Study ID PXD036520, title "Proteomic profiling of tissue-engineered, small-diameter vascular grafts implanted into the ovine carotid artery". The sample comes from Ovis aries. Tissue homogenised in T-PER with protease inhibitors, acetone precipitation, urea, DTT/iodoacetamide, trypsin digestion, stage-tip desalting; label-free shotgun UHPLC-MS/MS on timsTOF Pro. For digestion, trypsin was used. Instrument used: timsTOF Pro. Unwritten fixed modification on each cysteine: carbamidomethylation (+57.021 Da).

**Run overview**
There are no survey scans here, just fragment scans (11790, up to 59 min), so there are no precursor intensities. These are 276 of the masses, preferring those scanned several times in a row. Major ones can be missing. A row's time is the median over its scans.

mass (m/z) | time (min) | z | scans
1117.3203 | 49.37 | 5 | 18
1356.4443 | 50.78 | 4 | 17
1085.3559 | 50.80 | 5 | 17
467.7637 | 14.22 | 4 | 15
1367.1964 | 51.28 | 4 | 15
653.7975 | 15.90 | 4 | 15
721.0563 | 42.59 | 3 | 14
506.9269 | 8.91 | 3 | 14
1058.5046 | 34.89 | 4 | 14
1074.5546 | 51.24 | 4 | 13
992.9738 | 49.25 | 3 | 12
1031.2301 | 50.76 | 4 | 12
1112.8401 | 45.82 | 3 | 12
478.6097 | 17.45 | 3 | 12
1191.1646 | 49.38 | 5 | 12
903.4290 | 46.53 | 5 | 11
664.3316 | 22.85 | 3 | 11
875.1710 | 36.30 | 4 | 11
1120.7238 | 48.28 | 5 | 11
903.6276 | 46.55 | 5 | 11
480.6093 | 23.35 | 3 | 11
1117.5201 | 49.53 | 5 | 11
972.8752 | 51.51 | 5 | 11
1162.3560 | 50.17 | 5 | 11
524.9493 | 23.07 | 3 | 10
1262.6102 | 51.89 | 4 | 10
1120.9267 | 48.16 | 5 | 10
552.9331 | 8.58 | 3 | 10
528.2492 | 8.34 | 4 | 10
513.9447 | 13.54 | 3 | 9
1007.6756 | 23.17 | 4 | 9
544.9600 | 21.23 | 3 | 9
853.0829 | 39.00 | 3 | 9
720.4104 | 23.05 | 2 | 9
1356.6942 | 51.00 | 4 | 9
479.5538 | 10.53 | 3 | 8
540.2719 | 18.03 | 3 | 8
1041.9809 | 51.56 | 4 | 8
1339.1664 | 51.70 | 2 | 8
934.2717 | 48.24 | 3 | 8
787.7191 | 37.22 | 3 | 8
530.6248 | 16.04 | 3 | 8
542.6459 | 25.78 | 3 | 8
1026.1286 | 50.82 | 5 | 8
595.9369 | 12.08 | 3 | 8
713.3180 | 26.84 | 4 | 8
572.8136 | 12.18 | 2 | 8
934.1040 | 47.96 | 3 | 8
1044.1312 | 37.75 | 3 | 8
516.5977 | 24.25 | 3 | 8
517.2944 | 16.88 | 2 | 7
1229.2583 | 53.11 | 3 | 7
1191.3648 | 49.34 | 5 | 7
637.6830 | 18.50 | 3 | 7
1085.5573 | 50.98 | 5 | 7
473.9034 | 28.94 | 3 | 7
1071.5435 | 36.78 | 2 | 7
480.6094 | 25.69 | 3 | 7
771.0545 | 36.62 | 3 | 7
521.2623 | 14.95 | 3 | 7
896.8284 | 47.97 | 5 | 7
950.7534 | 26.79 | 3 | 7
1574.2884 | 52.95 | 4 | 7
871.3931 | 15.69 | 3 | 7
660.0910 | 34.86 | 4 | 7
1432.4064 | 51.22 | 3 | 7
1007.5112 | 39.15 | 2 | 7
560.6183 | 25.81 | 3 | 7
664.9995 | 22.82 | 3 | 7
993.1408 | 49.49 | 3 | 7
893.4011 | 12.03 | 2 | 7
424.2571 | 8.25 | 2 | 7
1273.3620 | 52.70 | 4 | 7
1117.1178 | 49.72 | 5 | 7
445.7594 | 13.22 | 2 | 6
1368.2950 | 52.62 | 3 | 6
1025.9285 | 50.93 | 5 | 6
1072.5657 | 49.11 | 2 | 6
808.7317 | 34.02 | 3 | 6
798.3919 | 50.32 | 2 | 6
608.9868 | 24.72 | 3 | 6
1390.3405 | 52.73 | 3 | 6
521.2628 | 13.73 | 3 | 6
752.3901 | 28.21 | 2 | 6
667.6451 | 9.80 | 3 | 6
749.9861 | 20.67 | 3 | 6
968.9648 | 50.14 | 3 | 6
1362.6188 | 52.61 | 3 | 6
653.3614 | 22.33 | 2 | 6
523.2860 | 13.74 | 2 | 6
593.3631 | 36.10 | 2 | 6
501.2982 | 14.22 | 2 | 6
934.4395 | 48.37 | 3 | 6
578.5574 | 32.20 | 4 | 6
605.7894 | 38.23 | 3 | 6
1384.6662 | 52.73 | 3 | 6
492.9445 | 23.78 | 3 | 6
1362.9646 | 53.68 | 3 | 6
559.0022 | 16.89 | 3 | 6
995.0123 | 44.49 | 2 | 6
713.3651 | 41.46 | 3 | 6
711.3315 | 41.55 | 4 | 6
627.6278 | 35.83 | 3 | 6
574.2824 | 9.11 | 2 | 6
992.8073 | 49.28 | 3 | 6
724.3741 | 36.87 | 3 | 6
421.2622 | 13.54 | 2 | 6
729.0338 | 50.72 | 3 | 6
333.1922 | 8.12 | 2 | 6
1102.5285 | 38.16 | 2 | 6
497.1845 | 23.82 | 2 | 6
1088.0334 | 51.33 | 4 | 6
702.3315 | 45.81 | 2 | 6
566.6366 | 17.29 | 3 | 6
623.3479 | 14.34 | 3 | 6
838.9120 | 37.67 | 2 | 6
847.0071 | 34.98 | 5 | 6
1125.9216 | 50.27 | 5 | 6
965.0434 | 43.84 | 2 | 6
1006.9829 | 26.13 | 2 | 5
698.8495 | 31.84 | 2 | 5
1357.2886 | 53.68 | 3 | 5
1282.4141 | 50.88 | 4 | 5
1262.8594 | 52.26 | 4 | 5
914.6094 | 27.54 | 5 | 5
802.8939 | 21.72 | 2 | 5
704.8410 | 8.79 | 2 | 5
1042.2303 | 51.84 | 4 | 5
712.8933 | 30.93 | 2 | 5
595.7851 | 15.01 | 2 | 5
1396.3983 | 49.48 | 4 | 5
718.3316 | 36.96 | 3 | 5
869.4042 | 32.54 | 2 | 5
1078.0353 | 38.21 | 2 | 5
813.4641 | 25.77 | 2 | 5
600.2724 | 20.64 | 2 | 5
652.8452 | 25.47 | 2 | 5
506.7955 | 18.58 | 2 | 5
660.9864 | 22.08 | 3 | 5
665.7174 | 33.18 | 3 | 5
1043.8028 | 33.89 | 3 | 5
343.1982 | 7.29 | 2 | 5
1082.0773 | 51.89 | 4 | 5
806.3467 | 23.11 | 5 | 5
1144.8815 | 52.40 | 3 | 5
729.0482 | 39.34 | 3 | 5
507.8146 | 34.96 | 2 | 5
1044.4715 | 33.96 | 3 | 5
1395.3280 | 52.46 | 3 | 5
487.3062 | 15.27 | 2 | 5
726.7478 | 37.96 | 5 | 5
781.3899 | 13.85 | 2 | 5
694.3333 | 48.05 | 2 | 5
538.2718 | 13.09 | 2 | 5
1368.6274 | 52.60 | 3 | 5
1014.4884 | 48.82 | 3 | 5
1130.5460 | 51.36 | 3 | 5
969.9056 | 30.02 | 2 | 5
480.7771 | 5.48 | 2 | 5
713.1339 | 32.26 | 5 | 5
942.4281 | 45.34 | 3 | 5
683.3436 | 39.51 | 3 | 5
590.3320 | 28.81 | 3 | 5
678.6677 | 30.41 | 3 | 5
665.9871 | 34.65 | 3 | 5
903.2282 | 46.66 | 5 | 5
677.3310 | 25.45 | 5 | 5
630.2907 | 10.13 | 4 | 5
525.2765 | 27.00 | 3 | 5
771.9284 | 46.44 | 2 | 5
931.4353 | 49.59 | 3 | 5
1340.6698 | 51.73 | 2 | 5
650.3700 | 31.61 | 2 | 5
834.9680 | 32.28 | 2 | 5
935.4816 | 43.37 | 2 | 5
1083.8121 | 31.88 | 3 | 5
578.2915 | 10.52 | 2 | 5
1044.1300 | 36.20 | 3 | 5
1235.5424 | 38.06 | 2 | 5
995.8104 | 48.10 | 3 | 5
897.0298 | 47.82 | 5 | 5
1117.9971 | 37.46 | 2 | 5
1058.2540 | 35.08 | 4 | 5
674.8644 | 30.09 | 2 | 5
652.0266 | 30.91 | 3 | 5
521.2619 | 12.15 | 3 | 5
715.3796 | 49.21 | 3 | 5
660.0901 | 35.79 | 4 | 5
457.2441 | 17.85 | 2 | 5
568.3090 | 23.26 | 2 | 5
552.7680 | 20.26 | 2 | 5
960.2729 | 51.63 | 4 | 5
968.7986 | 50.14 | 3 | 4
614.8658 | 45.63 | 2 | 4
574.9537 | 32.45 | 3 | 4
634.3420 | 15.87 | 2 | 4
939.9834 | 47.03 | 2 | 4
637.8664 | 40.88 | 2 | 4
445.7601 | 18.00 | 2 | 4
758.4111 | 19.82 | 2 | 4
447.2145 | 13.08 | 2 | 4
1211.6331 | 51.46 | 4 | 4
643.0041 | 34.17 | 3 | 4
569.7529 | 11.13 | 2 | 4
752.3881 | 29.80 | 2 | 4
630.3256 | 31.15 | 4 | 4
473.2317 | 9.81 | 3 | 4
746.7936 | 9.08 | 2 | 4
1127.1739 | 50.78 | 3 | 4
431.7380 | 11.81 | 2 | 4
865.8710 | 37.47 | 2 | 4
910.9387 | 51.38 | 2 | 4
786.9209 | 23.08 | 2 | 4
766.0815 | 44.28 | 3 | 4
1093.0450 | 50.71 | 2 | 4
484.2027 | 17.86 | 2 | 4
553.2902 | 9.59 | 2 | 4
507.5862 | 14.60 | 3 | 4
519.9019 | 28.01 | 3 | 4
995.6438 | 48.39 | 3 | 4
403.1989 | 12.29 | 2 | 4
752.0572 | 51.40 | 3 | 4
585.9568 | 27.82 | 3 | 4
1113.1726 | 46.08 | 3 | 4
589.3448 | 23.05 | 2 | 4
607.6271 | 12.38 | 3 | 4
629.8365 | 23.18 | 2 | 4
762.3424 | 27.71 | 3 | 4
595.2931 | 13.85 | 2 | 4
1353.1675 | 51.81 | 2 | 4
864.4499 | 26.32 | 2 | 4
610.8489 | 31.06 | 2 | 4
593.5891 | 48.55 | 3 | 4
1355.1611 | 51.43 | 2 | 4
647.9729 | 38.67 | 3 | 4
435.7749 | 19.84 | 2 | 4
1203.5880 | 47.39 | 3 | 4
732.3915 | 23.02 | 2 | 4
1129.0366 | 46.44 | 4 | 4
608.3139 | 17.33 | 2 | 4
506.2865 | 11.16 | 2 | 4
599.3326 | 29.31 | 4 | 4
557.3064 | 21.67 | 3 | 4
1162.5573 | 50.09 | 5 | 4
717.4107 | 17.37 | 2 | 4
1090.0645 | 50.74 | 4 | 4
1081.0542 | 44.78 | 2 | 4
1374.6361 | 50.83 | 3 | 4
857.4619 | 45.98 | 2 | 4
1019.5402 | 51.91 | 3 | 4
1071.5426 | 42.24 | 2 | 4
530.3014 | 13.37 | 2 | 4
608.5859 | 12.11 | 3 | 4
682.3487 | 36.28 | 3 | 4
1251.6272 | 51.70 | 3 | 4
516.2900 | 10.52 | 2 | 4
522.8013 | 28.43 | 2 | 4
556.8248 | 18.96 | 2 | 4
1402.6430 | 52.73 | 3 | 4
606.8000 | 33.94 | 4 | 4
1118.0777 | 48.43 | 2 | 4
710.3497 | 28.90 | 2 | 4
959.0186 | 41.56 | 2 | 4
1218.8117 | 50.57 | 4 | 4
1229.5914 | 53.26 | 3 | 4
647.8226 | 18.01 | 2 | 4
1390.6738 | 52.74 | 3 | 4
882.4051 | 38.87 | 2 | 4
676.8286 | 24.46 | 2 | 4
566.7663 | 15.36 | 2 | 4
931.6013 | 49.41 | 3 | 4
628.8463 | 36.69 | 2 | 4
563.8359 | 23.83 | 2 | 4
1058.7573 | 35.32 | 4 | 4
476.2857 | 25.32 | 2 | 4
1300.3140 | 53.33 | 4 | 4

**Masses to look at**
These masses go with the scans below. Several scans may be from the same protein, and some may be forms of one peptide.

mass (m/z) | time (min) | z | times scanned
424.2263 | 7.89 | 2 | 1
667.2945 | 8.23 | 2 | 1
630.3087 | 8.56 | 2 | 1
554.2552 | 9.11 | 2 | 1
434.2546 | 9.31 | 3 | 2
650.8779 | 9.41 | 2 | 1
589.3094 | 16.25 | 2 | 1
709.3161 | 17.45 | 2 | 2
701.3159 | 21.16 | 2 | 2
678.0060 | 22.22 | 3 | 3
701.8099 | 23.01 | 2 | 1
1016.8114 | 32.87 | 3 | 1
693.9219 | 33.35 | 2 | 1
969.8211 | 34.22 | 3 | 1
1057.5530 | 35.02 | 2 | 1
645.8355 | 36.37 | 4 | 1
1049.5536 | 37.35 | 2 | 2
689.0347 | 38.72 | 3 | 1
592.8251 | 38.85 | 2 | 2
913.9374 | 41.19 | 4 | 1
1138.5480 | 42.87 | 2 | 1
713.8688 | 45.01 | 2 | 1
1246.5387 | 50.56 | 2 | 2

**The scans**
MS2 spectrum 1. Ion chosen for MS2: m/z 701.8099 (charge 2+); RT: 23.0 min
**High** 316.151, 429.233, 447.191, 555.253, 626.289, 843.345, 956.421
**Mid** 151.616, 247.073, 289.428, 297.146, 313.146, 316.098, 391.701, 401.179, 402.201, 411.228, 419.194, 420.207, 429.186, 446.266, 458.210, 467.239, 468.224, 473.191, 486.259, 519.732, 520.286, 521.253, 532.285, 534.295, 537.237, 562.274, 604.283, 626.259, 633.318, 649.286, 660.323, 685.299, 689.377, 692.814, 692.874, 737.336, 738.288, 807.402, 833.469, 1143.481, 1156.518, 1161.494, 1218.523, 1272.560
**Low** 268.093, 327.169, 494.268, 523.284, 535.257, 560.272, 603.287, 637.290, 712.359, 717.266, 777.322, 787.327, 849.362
Assignments:
555.253: y5
626.289: y6 +A
843.345: y8 +GC
956.421: y9 +L
535.257: y10^2+ +L
247.073: b2 +MN[Deamidated]
447.191: b4 +SL
560.272: b5 +L
777.322: b7 +GC
649.286: b12^2+
537.237: y5-H2O
316.098: b3-H2O
429.186: b4-H2O
1143.481: b11-NH3
419.194: a4
316.151: int(N[Deamidated]SL)
429.233: int(N[Deamidated]SLL)
Best match: MN[Deamidated]SLLGCAPSQHS
Est. probability: 98%
Source protein: Hemopexin (HPX, A0AC11BH07)

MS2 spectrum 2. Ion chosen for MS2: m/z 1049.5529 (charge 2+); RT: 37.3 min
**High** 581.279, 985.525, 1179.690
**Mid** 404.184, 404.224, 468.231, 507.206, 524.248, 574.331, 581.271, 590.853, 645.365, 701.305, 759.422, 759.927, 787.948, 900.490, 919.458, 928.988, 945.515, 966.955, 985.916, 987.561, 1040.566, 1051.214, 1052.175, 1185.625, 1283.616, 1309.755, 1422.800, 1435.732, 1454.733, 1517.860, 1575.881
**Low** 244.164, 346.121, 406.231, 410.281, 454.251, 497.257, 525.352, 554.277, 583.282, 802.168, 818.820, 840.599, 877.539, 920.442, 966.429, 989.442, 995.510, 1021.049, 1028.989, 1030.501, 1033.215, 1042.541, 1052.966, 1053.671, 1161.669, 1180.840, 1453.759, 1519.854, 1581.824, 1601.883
Assignments:
404.224: y4
574.331: y6 +GL
645.365: y7 +A
1179.690: y13
1517.860: y17
759.422: y17^2+
787.948: y18^2+ +G
900.490: y20^2+ +PQ
928.988: y21^2+ +G
985.525: y22^2+ +P[Oxidation]
1021.049: y23^2+ +A
524.248: b6
581.271: b7 +G
1283.616: b15
1453.759: b17 +GI
1581.824: b19 +AG
1161.669: y13-H2O
1435.732: b17-H2O
1040.566: parent-H2O^2+
Best match: GAP[Oxidation]GPQGPP[Oxidation]GAPGPLGIAGLTGAR
Est. probability: 70%
Source protein: Collagen type III alpha 1 chain (COL3A1, A0AC11BLP1), if the peptide is right

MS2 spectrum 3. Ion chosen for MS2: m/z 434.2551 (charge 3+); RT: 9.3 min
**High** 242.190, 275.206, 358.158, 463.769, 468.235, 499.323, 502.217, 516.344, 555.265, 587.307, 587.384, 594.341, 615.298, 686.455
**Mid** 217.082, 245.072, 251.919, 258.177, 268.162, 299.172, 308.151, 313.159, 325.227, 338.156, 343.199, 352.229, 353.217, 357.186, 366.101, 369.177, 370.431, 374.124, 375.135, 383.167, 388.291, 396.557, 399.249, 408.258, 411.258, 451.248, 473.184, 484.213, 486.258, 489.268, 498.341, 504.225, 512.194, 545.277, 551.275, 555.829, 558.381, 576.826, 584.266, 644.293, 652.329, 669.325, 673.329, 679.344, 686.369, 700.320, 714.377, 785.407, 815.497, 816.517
Assignments:
275.206: y2 +KK
388.291: y3 +L
516.344: y4 +Q
587.384: y5 +A
686.455: y6 +V
815.497: y7 +E
408.258: y7^2+
594.341: y10^2+ +KDE
396.557: y10^3+
242.190: b2 +LK
486.258: b4 +DE
615.298: b5 +E
308.151: b5^2+
714.377: b6 +V
785.407: b7 +A
258.177: y2-NH3
498.341: y4-H2O
499.323: y4-NH3
399.249: y7-H2O^2+
463.769: y8-H2O^2+
587.307: a5
686.369: a6
299.172: int(VAQ)
358.158: int(EEV)
473.184: int(DEEV)
502.217: int(KDEE)
Best match: LKDEEVAQLKK
Est. probability: 99%
Source protein: L-lactate dehydrogenase (JEQ12_014878, A0A6P7DY93)

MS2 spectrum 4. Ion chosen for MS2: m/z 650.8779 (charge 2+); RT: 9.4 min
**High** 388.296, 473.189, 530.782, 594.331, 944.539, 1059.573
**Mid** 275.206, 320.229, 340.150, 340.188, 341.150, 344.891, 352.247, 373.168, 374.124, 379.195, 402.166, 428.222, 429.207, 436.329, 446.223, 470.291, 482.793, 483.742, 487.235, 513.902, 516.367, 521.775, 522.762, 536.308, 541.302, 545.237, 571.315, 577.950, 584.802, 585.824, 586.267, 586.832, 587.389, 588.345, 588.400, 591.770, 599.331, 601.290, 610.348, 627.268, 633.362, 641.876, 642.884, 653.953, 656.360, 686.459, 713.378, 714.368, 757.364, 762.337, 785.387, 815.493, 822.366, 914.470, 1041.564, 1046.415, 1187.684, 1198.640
Same neutral mass as scan 3, at another charge and at about the same time. Recurring here: that scan's b6, y2, y3, y5, y6, y7 and y10^2+.
Assignments:
275.206: y2 +KK
388.296: y3 +L
587.389: y5 +AQ
686.459: y6 +V
815.493: y7 +E
944.539: y8 +E
1059.573: y9 +D
1187.684: y10 +K
594.331: y10^2+
714.368: b6
1041.564: y9-H2O
521.775: y9-NH3^2+
585.824: y10-NH3^2+
340.188: b3-NH3
641.876: parent-H2O^2+
473.189: int(DEEV)
Best match: LKDEEVAQLKK
Est. probability: 99%
Source protein: L-lactate dehydrogenase (JEQ12_014878, A0A6P7DY93)

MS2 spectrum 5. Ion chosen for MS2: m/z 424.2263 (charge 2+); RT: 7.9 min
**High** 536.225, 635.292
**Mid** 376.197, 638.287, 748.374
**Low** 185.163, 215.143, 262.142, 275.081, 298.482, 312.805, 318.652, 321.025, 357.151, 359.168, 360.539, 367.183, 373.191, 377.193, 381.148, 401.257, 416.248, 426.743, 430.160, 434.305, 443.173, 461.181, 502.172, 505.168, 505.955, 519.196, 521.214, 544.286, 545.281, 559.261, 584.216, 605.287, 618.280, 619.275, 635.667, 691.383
Assignments:
376.197: y3 +NSR
536.225: y4 +C
635.292: y5 +V
748.374: y6 +I
359.168: y3-NH3
519.196: y4-NH3
185.163: a2
275.081: int(CN)
373.191: int(IVC)
461.181: int(VCNS)
Best match: VIVCNSR
Est. probability: 99%
Source protein: Galectin 3 (LGALS3, A0AC11BWA1)

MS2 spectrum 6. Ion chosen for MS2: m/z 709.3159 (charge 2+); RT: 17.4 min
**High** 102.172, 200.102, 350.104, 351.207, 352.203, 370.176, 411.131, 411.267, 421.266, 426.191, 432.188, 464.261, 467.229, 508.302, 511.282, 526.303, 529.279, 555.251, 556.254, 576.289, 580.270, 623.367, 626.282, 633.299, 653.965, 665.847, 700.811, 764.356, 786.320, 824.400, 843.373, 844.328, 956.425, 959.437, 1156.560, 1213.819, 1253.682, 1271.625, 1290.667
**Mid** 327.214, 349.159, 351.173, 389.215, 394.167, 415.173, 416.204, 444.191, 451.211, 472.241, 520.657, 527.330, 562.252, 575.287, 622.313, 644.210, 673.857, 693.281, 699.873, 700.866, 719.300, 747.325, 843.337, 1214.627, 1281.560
Relative to scan 1, the neutral mass is about 15.01 Da heavier. Recurring here: that scan's y5, y6, y8 and y9. Moved by the same mass: scan 1's b5 to 575.287.
Assignments:
555.251: y5
626.282: y6 +A
786.320: y7 +C
843.337: y8 +G
956.425: y9 +L
575.287: b5
444.191: b4-H2O
Best match: M[Oxidation]NSLLGCAPSQHS
Est. probability: 99%
Source protein: Hemopexin (HPX, A0AC11BH07)

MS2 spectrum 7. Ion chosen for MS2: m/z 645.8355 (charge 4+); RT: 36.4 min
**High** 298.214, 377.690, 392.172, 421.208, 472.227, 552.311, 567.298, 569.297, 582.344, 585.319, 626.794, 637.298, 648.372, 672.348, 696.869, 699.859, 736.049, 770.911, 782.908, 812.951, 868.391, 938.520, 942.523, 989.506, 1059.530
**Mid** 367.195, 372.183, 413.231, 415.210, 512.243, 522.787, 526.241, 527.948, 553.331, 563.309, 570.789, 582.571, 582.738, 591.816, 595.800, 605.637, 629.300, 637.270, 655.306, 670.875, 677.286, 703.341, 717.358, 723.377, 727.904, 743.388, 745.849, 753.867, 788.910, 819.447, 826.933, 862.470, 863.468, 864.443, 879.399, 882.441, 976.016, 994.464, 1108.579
Assignments:
415.210: y3 +HMK
472.227: y4 +G
585.319: y5 +L
672.348: y6 +S
743.388: y7 +A
629.300: y12^2+
298.214: b3 +LAL
582.344: b5 +FH
938.520: b8 +VEQ
527.948: b14^3+
826.933: b15^2+ +A
862.470: b16^2+ +A
1059.530: y20-H2O^2+
782.908: b14-NH3^2+
989.506: b19-H2O^2+
Best match: LALFHVEQGKSLEEAANASLGHMK
Est. probability: 99%
Source protein: Isoaspartyl peptidase/L-asparaginase (JEQ12_011131, A0A835ZXD8)

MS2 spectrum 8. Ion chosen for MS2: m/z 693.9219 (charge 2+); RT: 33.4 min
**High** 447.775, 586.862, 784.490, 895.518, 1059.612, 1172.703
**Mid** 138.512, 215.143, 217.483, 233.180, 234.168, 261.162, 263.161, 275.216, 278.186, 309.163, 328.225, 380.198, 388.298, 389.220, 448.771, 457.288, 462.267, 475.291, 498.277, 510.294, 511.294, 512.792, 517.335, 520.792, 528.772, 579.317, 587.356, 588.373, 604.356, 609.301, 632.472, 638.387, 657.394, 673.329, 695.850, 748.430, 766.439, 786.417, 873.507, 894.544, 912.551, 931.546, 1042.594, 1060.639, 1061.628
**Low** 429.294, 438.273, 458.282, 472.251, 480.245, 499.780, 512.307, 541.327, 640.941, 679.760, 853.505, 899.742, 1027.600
Assignments:
388.298: y3 +LKK
517.335: y4 +E
588.373: y5 +A
784.490: y7 +PV
912.551: y8 +Q
1059.612: y9 +F
1172.703: y10 +L
586.862: y10^2+
328.225: b3 +TLL
475.291: b4 +F
894.544: y8-H2O
895.518: y8-NH3
447.775: y8-H2O^2+
1042.594: y9-NH3
457.288: b4-H2O
261.162: int(LF)
389.220: int(LFQ)
510.294: int(PVAEL)
638.387: int(PVAELK)
Best match: TLLFQPVAELKK
Est. probability: 99%
Source protein: Phosphofructokinase, platelet (PFKP, A0AC11B8M6)

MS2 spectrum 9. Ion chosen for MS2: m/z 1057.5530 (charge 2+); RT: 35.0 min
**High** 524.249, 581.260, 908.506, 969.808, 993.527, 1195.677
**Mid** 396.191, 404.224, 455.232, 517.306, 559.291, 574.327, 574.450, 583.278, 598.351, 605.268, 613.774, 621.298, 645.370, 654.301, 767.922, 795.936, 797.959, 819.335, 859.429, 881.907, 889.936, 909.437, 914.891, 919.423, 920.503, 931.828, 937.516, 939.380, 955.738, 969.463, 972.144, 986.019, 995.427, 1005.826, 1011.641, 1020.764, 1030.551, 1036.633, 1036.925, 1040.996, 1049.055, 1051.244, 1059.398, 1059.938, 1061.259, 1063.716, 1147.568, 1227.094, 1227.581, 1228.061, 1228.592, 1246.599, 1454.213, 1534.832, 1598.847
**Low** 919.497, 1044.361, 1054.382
Assignments:
404.224: y4
517.306: y5 +L
574.327: y6 +G
645.370: y7 +A
1195.677: y13
598.351: y13^2+
795.936: y18^2+
908.506: y20^2+ +PQ
993.527: y22^2+ +P[Oxidation]G
396.191: b5
524.249: b6 +Q
581.260: b7 +G
919.423: b11
1049.055: parent-NH3^2+
Best match: GAP[Oxidation]GPQGPP[Oxidation]GAP[Oxidation]GPLGIAGLTGAR
Est. probability: 35%
Source protein: Collagen type III alpha 1 chain (COL3A1, A0AC11BLP1), if the peptide is right

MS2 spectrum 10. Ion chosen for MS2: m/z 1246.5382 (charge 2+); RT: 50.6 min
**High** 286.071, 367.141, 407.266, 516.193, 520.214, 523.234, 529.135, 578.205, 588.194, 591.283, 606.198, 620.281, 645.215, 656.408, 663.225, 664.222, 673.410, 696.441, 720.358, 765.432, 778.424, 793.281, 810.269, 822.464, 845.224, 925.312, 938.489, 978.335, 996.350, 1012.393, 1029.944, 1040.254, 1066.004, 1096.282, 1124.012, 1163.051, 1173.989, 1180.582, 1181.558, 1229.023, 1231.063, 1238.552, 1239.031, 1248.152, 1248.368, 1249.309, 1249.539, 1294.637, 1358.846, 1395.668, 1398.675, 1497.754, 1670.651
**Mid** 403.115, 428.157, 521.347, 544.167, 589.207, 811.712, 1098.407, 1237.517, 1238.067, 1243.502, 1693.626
Assignments:
407.266: y3 +FLK
765.432: y6 +NML
822.464: y7 +G
1181.558: y10 +DED
1294.637: y11 +L
1395.668: y12 +T
606.198: b5
663.225: b6 +G
925.312: b8 +FD
996.350: b9 +A
1670.651: b15
588.194: b5-H2O
645.215: b6-H2O
978.335: b9-H2O
578.205: a5
1237.517: parent-H2O^2+
Best match: CSDGWGFDATTLDEDGNMLFLK
Est. probability: 90%
Source protein: Hemopexin (HPX, A0AC11BH07)

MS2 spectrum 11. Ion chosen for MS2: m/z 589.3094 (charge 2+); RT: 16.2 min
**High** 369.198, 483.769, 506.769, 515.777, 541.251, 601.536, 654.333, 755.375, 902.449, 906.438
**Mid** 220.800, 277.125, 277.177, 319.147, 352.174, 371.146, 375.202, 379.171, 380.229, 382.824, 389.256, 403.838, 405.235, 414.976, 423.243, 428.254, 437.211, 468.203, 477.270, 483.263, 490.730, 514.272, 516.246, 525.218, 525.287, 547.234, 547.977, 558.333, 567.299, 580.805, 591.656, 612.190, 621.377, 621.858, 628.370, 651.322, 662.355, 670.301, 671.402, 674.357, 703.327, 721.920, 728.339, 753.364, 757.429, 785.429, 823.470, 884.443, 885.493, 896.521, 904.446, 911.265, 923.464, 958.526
Assignments:
369.198: y3 +HGR
541.251: y5 +GD
654.333: y6 +I
755.375: y7 +T
902.449: y8 +F
515.777: y9^2+ +K
423.243: b3 +FKF
352.174: y3-NH3
884.443: y8-H2O
506.769: y9-H2O^2+
405.235: b3-H2O
580.805: parent-NH3^2+
Best match: FKFTIGDHGR
Est. probability: 99%
Source protein: WD repeat domain 1 (WDR1, A0AC11ASA1)

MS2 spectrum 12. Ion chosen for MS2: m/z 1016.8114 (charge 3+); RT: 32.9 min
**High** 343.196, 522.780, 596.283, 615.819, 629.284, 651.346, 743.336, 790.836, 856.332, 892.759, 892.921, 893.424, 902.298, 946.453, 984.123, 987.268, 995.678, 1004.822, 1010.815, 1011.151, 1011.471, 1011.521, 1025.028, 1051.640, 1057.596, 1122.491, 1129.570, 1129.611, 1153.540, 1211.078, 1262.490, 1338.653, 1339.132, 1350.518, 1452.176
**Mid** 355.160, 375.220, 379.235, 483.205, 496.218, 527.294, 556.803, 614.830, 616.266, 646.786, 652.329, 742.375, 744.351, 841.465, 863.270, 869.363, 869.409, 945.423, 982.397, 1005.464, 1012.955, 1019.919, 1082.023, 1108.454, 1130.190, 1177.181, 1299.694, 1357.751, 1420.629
Assignments:
1129.570: y11
614.830: y12^2+ +V
1299.694: y13 +A
1153.540: y24^2+
1338.653: y27^2+ +PCI
743.336: b7
355.160: b4-H2O
1010.815: parent-H2O^3+
1011.151: parent-NH3^3+
Best match: VGDTPCIGSGGYADNDIGAVSTTGHGESILK
Est. probability: 60%
Source protein: Isoaspartyl peptidase/L-asparaginase (JEQ12_011131, A0A835ZXD8), if the peptide is right

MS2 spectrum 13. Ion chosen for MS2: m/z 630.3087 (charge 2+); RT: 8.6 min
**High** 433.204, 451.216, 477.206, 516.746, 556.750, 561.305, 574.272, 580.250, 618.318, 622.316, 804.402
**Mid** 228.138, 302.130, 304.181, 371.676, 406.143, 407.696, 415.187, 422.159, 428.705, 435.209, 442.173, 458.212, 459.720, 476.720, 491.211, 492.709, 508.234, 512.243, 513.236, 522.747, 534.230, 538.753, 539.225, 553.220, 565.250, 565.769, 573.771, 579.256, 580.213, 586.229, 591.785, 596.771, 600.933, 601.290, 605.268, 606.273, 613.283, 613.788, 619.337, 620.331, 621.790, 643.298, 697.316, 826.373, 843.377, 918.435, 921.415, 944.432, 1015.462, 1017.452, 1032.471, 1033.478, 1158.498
Assignments:
433.204: y3 +EER
561.305: y4 +K
618.318: y5 +G
804.402: y6 +W
918.435: y7 +N
459.720: y7^2+
1032.471: y8 +N
516.746: y8^2+
573.771: y9^2+ +N
228.138: b2 +LN
415.187: y3-H2O
601.290: y5-NH3
451.216: y7-NH3^2+
1015.462: y8-NH3
508.234: y8-NH3^2+
565.250: y9-NH3^2+
621.790: parent-NH3^2+
Best match: LNNNWGKEER
Est. probability: 99%
Source protein: Galectin 3 (LGALS3, A0AC11BWA1)

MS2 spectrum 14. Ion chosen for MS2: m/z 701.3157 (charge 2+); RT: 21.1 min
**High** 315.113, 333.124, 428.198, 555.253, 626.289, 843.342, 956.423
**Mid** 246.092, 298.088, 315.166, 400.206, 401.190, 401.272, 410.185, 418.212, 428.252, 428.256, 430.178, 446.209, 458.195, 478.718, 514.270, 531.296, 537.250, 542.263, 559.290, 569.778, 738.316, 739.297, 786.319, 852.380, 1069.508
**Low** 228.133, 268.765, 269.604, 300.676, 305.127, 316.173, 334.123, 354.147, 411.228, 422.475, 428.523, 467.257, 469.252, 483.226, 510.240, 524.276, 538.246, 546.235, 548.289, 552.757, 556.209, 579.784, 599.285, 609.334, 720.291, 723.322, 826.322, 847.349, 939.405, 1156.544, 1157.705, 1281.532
Compared with scan 1, the neutral mass is about 0.99 Da lighter. Shared peaks include that scan's y5, y6, y8 and y9. Shifted by that mass: scan 1's b2 to 246.092, b4 to 446.209, b5 to 559.290.
Assignments:
458.195: y4
555.253: y5 +P
626.289: y6 +A
786.319: y7 +C
843.342: y8 +G
956.423: y9 +L
478.718: y9^2+
1069.508: y10 +L
1156.544: y11 +S
246.092: b2 +MN
333.124: b3 +S
446.209: b4 +L
559.290: b5 +L
354.147: y3-NH3
537.250: y5-H2O
826.322: y8-NH3
939.405: y9-NH3
569.778: y11-H2O^2+
315.113: b3-H2O
428.198: b4-H2O
542.263: b5-NH3
599.285: b6-NH3
305.127: a3
418.212: a4
531.296: a5
315.166: int(NSL)
428.252: int(NSLL)
Best match: MNSLLGCAPSQHS
Est. probability: 99%
Source protein: Hemopexin (HPX, A0AC11BH07)

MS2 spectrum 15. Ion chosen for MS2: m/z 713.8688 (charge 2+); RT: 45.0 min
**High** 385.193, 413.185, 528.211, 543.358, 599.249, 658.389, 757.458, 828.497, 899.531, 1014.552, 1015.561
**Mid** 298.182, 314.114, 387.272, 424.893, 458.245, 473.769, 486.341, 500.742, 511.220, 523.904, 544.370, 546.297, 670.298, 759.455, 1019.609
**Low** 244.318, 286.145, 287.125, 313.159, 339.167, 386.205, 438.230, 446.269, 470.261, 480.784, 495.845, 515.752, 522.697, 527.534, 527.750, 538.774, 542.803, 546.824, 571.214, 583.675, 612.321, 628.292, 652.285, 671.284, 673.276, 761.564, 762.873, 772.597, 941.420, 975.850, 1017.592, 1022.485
Assignments:
387.272: y3 +VIR
486.341: y4 +V
543.358: y5 +G
658.389: y6 +D
757.458: y7 +V
828.497: y8 +A
899.531: y9 +A
1014.552: y10 +D
314.114: b3 +[Gln->pyro-Glu]-QMA
413.185: b4 +V
528.211: b5 +D
599.249: b6 +A
652.285: b7-H2O
385.193: a4
Best match: [Gln->pyro-Glu]-QMAVDAAVDGVVIR
Est. probability: 99%
Source protein: Inter-alpha-trypsin inhibitor heavy chain H1 (JEQ12_008389, A0A835ZZU0)

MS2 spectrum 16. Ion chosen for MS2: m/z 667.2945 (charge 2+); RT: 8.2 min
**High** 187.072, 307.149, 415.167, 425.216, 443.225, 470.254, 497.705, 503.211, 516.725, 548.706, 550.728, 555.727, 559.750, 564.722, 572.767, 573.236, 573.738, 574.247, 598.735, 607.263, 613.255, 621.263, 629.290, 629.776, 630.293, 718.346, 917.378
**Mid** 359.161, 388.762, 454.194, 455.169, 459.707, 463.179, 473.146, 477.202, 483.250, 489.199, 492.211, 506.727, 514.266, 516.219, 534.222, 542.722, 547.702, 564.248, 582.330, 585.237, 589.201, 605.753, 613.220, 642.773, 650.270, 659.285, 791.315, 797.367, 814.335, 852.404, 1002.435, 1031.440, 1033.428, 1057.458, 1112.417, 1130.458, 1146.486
Assignments:
187.072: b2 +DA
443.225: b4 +QK
514.266: b5 +A
629.290: b6 +D
917.378: b8 +CQ
516.219: b9^2+ +N
573.236: b10^2+ +N
629.776: b11^2+ +L
1002.435: y9-NH3
425.216: b4-H2O
564.722: b10-NH3^2+
621.263: b11-NH3^2+
516.725: b9^2+ M+1
Best match: DAQKADCQNNLG
Est. probability: 99%
Source protein: Isoaspartyl peptidase/L-asparaginase (JEQ12_011131, A0A835ZXD8)

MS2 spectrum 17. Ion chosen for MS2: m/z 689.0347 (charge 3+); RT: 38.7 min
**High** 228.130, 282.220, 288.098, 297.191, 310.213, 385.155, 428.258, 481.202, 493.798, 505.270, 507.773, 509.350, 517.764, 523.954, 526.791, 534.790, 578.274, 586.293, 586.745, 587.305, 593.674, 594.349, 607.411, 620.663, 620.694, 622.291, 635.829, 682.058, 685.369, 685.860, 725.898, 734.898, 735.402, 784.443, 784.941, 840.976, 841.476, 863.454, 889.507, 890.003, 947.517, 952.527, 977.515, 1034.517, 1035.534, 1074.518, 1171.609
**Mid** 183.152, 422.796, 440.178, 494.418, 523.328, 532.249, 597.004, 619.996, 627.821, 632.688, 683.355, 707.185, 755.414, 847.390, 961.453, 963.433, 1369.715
Assignments:
505.270: y4
863.454: y8
977.515: y10 +GG
1034.517: y11 +G
517.764: y11^2+
586.293: y12^2+ +H
635.829: y13^2+ +V
1369.715: y14 +V
685.369: y14^2+
734.898: y15^2+ +V
784.443: y16^2+ +V
840.976: y17^2+ +I
889.507: y18^2+ +P
288.098: b2 +[Acetyl]-MN
385.155: b3 +P
725.898: y15-H2O^2+
481.202: b4-NH3
507.773: b9-NH3^2+
683.355: parent-NH3^3+
310.213: int(PIV)
735.402: y15^2+ M+1
841.476: y17^2+ M+1
890.003: y18^2+ M+1
Best match: [Acetyl]-MNPIVVVVHGGGASSISKDR
Est. probability: 99%
Source protein: Isoaspartyl peptidase/L-asparaginase (JEQ12_011131, A0A835ZXD8)

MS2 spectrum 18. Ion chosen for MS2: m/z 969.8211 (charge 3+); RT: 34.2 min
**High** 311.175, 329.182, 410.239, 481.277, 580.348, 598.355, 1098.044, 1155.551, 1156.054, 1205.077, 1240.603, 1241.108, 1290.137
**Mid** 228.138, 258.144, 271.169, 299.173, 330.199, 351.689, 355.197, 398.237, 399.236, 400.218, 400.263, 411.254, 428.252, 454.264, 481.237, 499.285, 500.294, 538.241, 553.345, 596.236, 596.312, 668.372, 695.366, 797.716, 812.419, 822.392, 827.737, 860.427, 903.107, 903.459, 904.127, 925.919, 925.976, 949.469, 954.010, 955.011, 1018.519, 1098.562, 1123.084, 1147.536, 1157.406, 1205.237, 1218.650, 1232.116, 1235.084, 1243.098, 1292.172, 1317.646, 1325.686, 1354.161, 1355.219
Assignments:
351.689: y6^2+
954.010: y19^2+
1098.044: y21^2+ +CQ
1155.551: y22^2+ +D
1205.077: y23^2+ +V
1240.603: y24^2+ +A
1354.161: y27^2+ +GAV
903.107: y27^3+
258.144: b3 +TVG
329.182: b4 +A
428.252: b5 +V
499.285: b6 +A
598.355: b7 +V
1290.137: b26^2+
311.175: b4-H2O
410.239: b5-H2O
481.277: b6-H2O
580.348: b7-H2O
695.366: b8-H2O
299.173: int(NLA)
1156.054: y22^2+ M+1
1241.108: y24^2+ M+1
Best match: TVGAVAVDCQGNLAYATSTGGIVNKMPGR
Est. probability: 90%
Source protein: Isoaspartyl peptidase/L-asparaginase (JEQ12_011131, A0A835ZXD8)

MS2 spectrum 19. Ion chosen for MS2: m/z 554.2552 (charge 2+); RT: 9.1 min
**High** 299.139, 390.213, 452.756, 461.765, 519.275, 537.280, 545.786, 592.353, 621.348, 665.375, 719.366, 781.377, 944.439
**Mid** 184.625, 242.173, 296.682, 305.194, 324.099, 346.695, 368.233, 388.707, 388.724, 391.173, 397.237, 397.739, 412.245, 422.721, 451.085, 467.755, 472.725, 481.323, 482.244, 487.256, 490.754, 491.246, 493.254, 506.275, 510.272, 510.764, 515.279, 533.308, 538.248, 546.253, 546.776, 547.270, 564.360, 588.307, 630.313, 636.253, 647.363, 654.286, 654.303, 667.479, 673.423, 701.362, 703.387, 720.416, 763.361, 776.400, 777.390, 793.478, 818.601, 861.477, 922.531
Assignments:
621.348: y5
781.377: y6 +C
944.439: y7 +Y
472.725: y7^2+
299.139: a2
Best match: YYCFRGNK
Est. probability: 90%
Source protein: Hemopexin (HPX, A0AC11BH07)

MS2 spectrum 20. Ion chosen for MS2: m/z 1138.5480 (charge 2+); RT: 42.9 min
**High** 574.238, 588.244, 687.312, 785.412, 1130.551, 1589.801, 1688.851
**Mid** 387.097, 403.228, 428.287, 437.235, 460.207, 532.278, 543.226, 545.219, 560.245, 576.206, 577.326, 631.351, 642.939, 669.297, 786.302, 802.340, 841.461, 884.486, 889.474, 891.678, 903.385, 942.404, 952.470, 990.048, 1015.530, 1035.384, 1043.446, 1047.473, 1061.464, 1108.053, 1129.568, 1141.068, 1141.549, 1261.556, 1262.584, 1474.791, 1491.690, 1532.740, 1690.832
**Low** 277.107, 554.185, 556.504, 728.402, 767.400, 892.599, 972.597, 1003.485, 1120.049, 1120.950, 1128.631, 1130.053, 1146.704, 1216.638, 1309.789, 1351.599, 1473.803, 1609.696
Assignments:
403.228: y3 +EVR
532.278: y4 +E
631.351: y5 +V
728.402: y6 +P
785.412: y7 +G
884.486: y8 +V
1015.530: y9 +M
1589.801: y15
1688.851: y16 +V
588.244: b6
687.312: b7 +V
802.340: b8 +D
903.385: b9 +T
1061.464: b11 +GT
1261.556: b13 +SL
1491.690: b15 +MV
767.400: y7-H2O
669.297: b7-H2O
942.404: b10-H2O
1043.446: b11-H2O
1130.053: parent-NH3^2+
Best match: GGCEAIVDTGTSLMVGPVEEVR
Est. probability: 99%
Source protein: Cathepsin D (CTSD, A0AC11BC28)

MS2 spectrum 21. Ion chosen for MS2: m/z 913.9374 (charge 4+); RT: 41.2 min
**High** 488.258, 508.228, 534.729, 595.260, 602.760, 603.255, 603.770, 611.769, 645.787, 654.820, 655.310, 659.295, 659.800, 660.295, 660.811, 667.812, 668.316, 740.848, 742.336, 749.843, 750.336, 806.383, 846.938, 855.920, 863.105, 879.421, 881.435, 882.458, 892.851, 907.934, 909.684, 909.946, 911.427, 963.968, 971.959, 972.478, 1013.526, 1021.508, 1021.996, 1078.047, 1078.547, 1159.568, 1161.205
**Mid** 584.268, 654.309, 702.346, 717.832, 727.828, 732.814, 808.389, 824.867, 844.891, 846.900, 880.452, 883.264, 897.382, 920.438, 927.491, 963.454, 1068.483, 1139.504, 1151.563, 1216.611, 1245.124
Assignments:
879.421: y14^2+
907.934: y15^2+ +G
971.959: y16^2+ +Q
1021.508: y17^2+ +V
1078.047: y18^2+ +L
1159.568: y19^2+ +Y
881.435: y23^3+
1151.563: y31^3+
897.382: b9
534.729: b11^2+ +NG
611.769: b13^2+ +PG
668.316: b14^2+ +L
749.843: b15^2+ +Y
806.383: b16^2+ +L
855.920: b17^2+ +V
963.454: y16-NH3^2+
602.760: b13-H2O^2+
603.255: b13-NH3^2+
659.295: b14-H2O^2+
659.800: b14-NH3^2+
740.848: b15-H2O^2+
846.900: b17-H2O^2+
911.427: b18-NH3^2+
909.684: parent-NH3^4+
1078.547: y18^2+ M+1
Best match: SLGPHSCSANGPGLYLVQGPNLYCYKDVEELSK
Est. probability: 90%
Source protein: Hemopexin (HPX, A0AC11BH07)

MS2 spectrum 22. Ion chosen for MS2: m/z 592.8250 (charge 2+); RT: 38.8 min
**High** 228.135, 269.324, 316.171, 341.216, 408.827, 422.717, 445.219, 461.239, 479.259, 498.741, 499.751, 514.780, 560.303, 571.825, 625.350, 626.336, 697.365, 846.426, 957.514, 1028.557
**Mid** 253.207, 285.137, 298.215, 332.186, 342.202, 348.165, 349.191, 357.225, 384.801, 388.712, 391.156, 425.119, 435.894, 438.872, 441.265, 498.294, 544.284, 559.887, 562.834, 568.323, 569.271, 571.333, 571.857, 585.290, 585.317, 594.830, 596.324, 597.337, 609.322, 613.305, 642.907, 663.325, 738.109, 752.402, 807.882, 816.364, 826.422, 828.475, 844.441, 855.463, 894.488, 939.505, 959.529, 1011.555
Assignments:
332.186: y3 +QGK
461.239: y4 +E
560.303: y5 +V
697.365: y6 +H
349.191: y6^2+
844.441: y7 +F
422.717: y7^2+
957.514: y8 +L
479.259: y8^2+
1028.557: y9 +A
514.780: y9^2+
228.135: b2 +[Carbamyl]-LA
341.216: b3 +L
625.350: b5 +FH
826.422: y7-H2O
939.505: y8-H2O
285.137: int(FH)
Best match: [Carbamyl]-LALFHVEQGK
Est. probability: 90%
Source protein: Isoaspartyl peptidase/L-asparaginase (JEQ12_011131, A0A835ZXD8)

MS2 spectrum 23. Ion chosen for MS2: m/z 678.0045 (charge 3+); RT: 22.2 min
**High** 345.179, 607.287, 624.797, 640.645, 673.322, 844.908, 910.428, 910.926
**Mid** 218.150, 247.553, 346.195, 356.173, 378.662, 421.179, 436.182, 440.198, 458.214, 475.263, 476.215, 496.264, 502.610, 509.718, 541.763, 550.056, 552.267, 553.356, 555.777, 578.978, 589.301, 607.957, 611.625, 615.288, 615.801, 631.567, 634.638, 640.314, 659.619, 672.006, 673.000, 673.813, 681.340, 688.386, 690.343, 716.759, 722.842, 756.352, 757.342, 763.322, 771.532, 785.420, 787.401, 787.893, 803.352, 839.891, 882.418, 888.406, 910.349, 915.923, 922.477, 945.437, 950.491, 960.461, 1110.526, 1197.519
Assignments:
218.150: y2 +AK
589.301: y6
690.343: y7 +T
950.491: y9 +FL
1110.526: y10 +C
787.401: y14^2+
844.908: y15^2+ +D
910.428: y16^2+ +M
607.287: y16^3+
640.314: y17^3+ +V
785.420: b7
922.477: b8 +H
541.763: b9^2+ +C
615.288: b10^2+ +F
673.322: y7-NH3
672.006: parent-H2O^3+
345.179: int(DKT)
476.215: int(MDKT)
756.352: int(PHCFLT)
910.926: y16^2+ M+1
Best match: LVMDKTPHCFLTDQGAAK
Est. probability: 99%
Source protein: Isoaspartyl peptidase/L-asparaginase (JEQ12_011131, A0A835ZXD8)

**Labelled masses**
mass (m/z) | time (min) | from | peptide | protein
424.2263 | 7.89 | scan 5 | VIVCNSR | LGALS3
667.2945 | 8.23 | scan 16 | DAQKADCQNNLG | Isoaspartyl peptidase/L-asparaginase (A0A835ZXD8)
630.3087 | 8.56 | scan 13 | LNNNWGKEER | LGALS3
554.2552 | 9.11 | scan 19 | YYCFRGNK | HPX
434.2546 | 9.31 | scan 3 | LKDEEVAQLKK | L-lactate dehydrogenase (A0A6P7DY93)
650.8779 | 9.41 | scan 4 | LKDEEVAQLKK | L-lactate dehydrogenase (A0A6P7DY93)
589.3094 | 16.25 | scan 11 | FKFTIGDHGR | WDR1
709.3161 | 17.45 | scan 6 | M[Oxidation]NSLLGCAPSQHS | HPX
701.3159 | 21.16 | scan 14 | MNSLLGCAPSQHS | HPX
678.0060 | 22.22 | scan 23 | LVMDKTPHCFLTDQGAAK | Isoaspartyl peptidase/L-asparaginase (A0A835ZXD8)
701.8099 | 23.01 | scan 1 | MN[Deamidated]SLLGCAPSQHS | HPX
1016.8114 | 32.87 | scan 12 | VGDTPCIGSGGYADNDIGAVSTTGHGESILK (uncertain) | Isoaspartyl peptidase/L-asparaginase (A0A835ZXD8), if the peptide is right
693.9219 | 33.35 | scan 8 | TLLFQPVAELKK | PFKP
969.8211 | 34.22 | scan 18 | TVGAVAVDCQGNLAYATSTGGIVNKMPGR | Isoaspartyl peptidase/L-asparaginase (A0A835ZXD8)
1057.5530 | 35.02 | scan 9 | GAP[Oxidation]GPQGPP[Oxidation]GAP[Oxidation]GPLGIAGLTGAR (only a guess) | COL3A1, if the peptide is right
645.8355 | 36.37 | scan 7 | LALFHVEQGKSLEEAANASLGHMK | Isoaspartyl peptidase/L-asparaginase (A0A835ZXD8)
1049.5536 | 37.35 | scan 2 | GAP[Oxidation]GPQGPP[Oxidation]GAPGPLGIAGLTGAR (uncertain) | COL3A1, if the peptide is right
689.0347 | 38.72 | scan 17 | [Acetyl]-MNPIVVVVHGGGASSISKDR | Isoaspartyl peptidase/L-asparaginase (A0A835ZXD8)
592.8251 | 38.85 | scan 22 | [Carbamyl]-LALFHVEQGK | Isoaspartyl peptidase/L-asparaginase (A0A835ZXD8)
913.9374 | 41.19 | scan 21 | SLGPHSCSANGPGLYLVQGPNLYCYKDVEELSK | HPX
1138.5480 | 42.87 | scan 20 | GGCEAIVDTGTSLMVGPVEEVR | CTSD
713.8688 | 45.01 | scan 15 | [Gln->pyro-Glu]-QMAVDAAVDGVVIR | Inter-alpha-trypsin inhibitor heavy chain H1 (A0A835ZZU0)
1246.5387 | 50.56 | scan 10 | CSDGWGFDATTLDEDGNMLFLK | HPX

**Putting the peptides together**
- Scans 1, 6, 10, 14, 19 and 21: 4 peptides of Hemopexin (HPX, A0AC11BH07). These scans cover residues 52-73, 199-206, 405-437 and 447-459 of its 459 residues.
- Scans 5 and 13: 2 peptides of Galectin 3 (LGALS3, A0AC11BWA1). These scans cover residues 178-194 of its 258 residues.
- Scans 7, 16, 17, 18, 22 and 23: 6 peptides of Isoaspartyl peptidase/L-asparaginase (JEQ12_011131, A0A835ZXD8). These scans cover residues 1-20, 108-125, 157-197 and 234-257 of its 309 residues. Scan 12 may belong here too.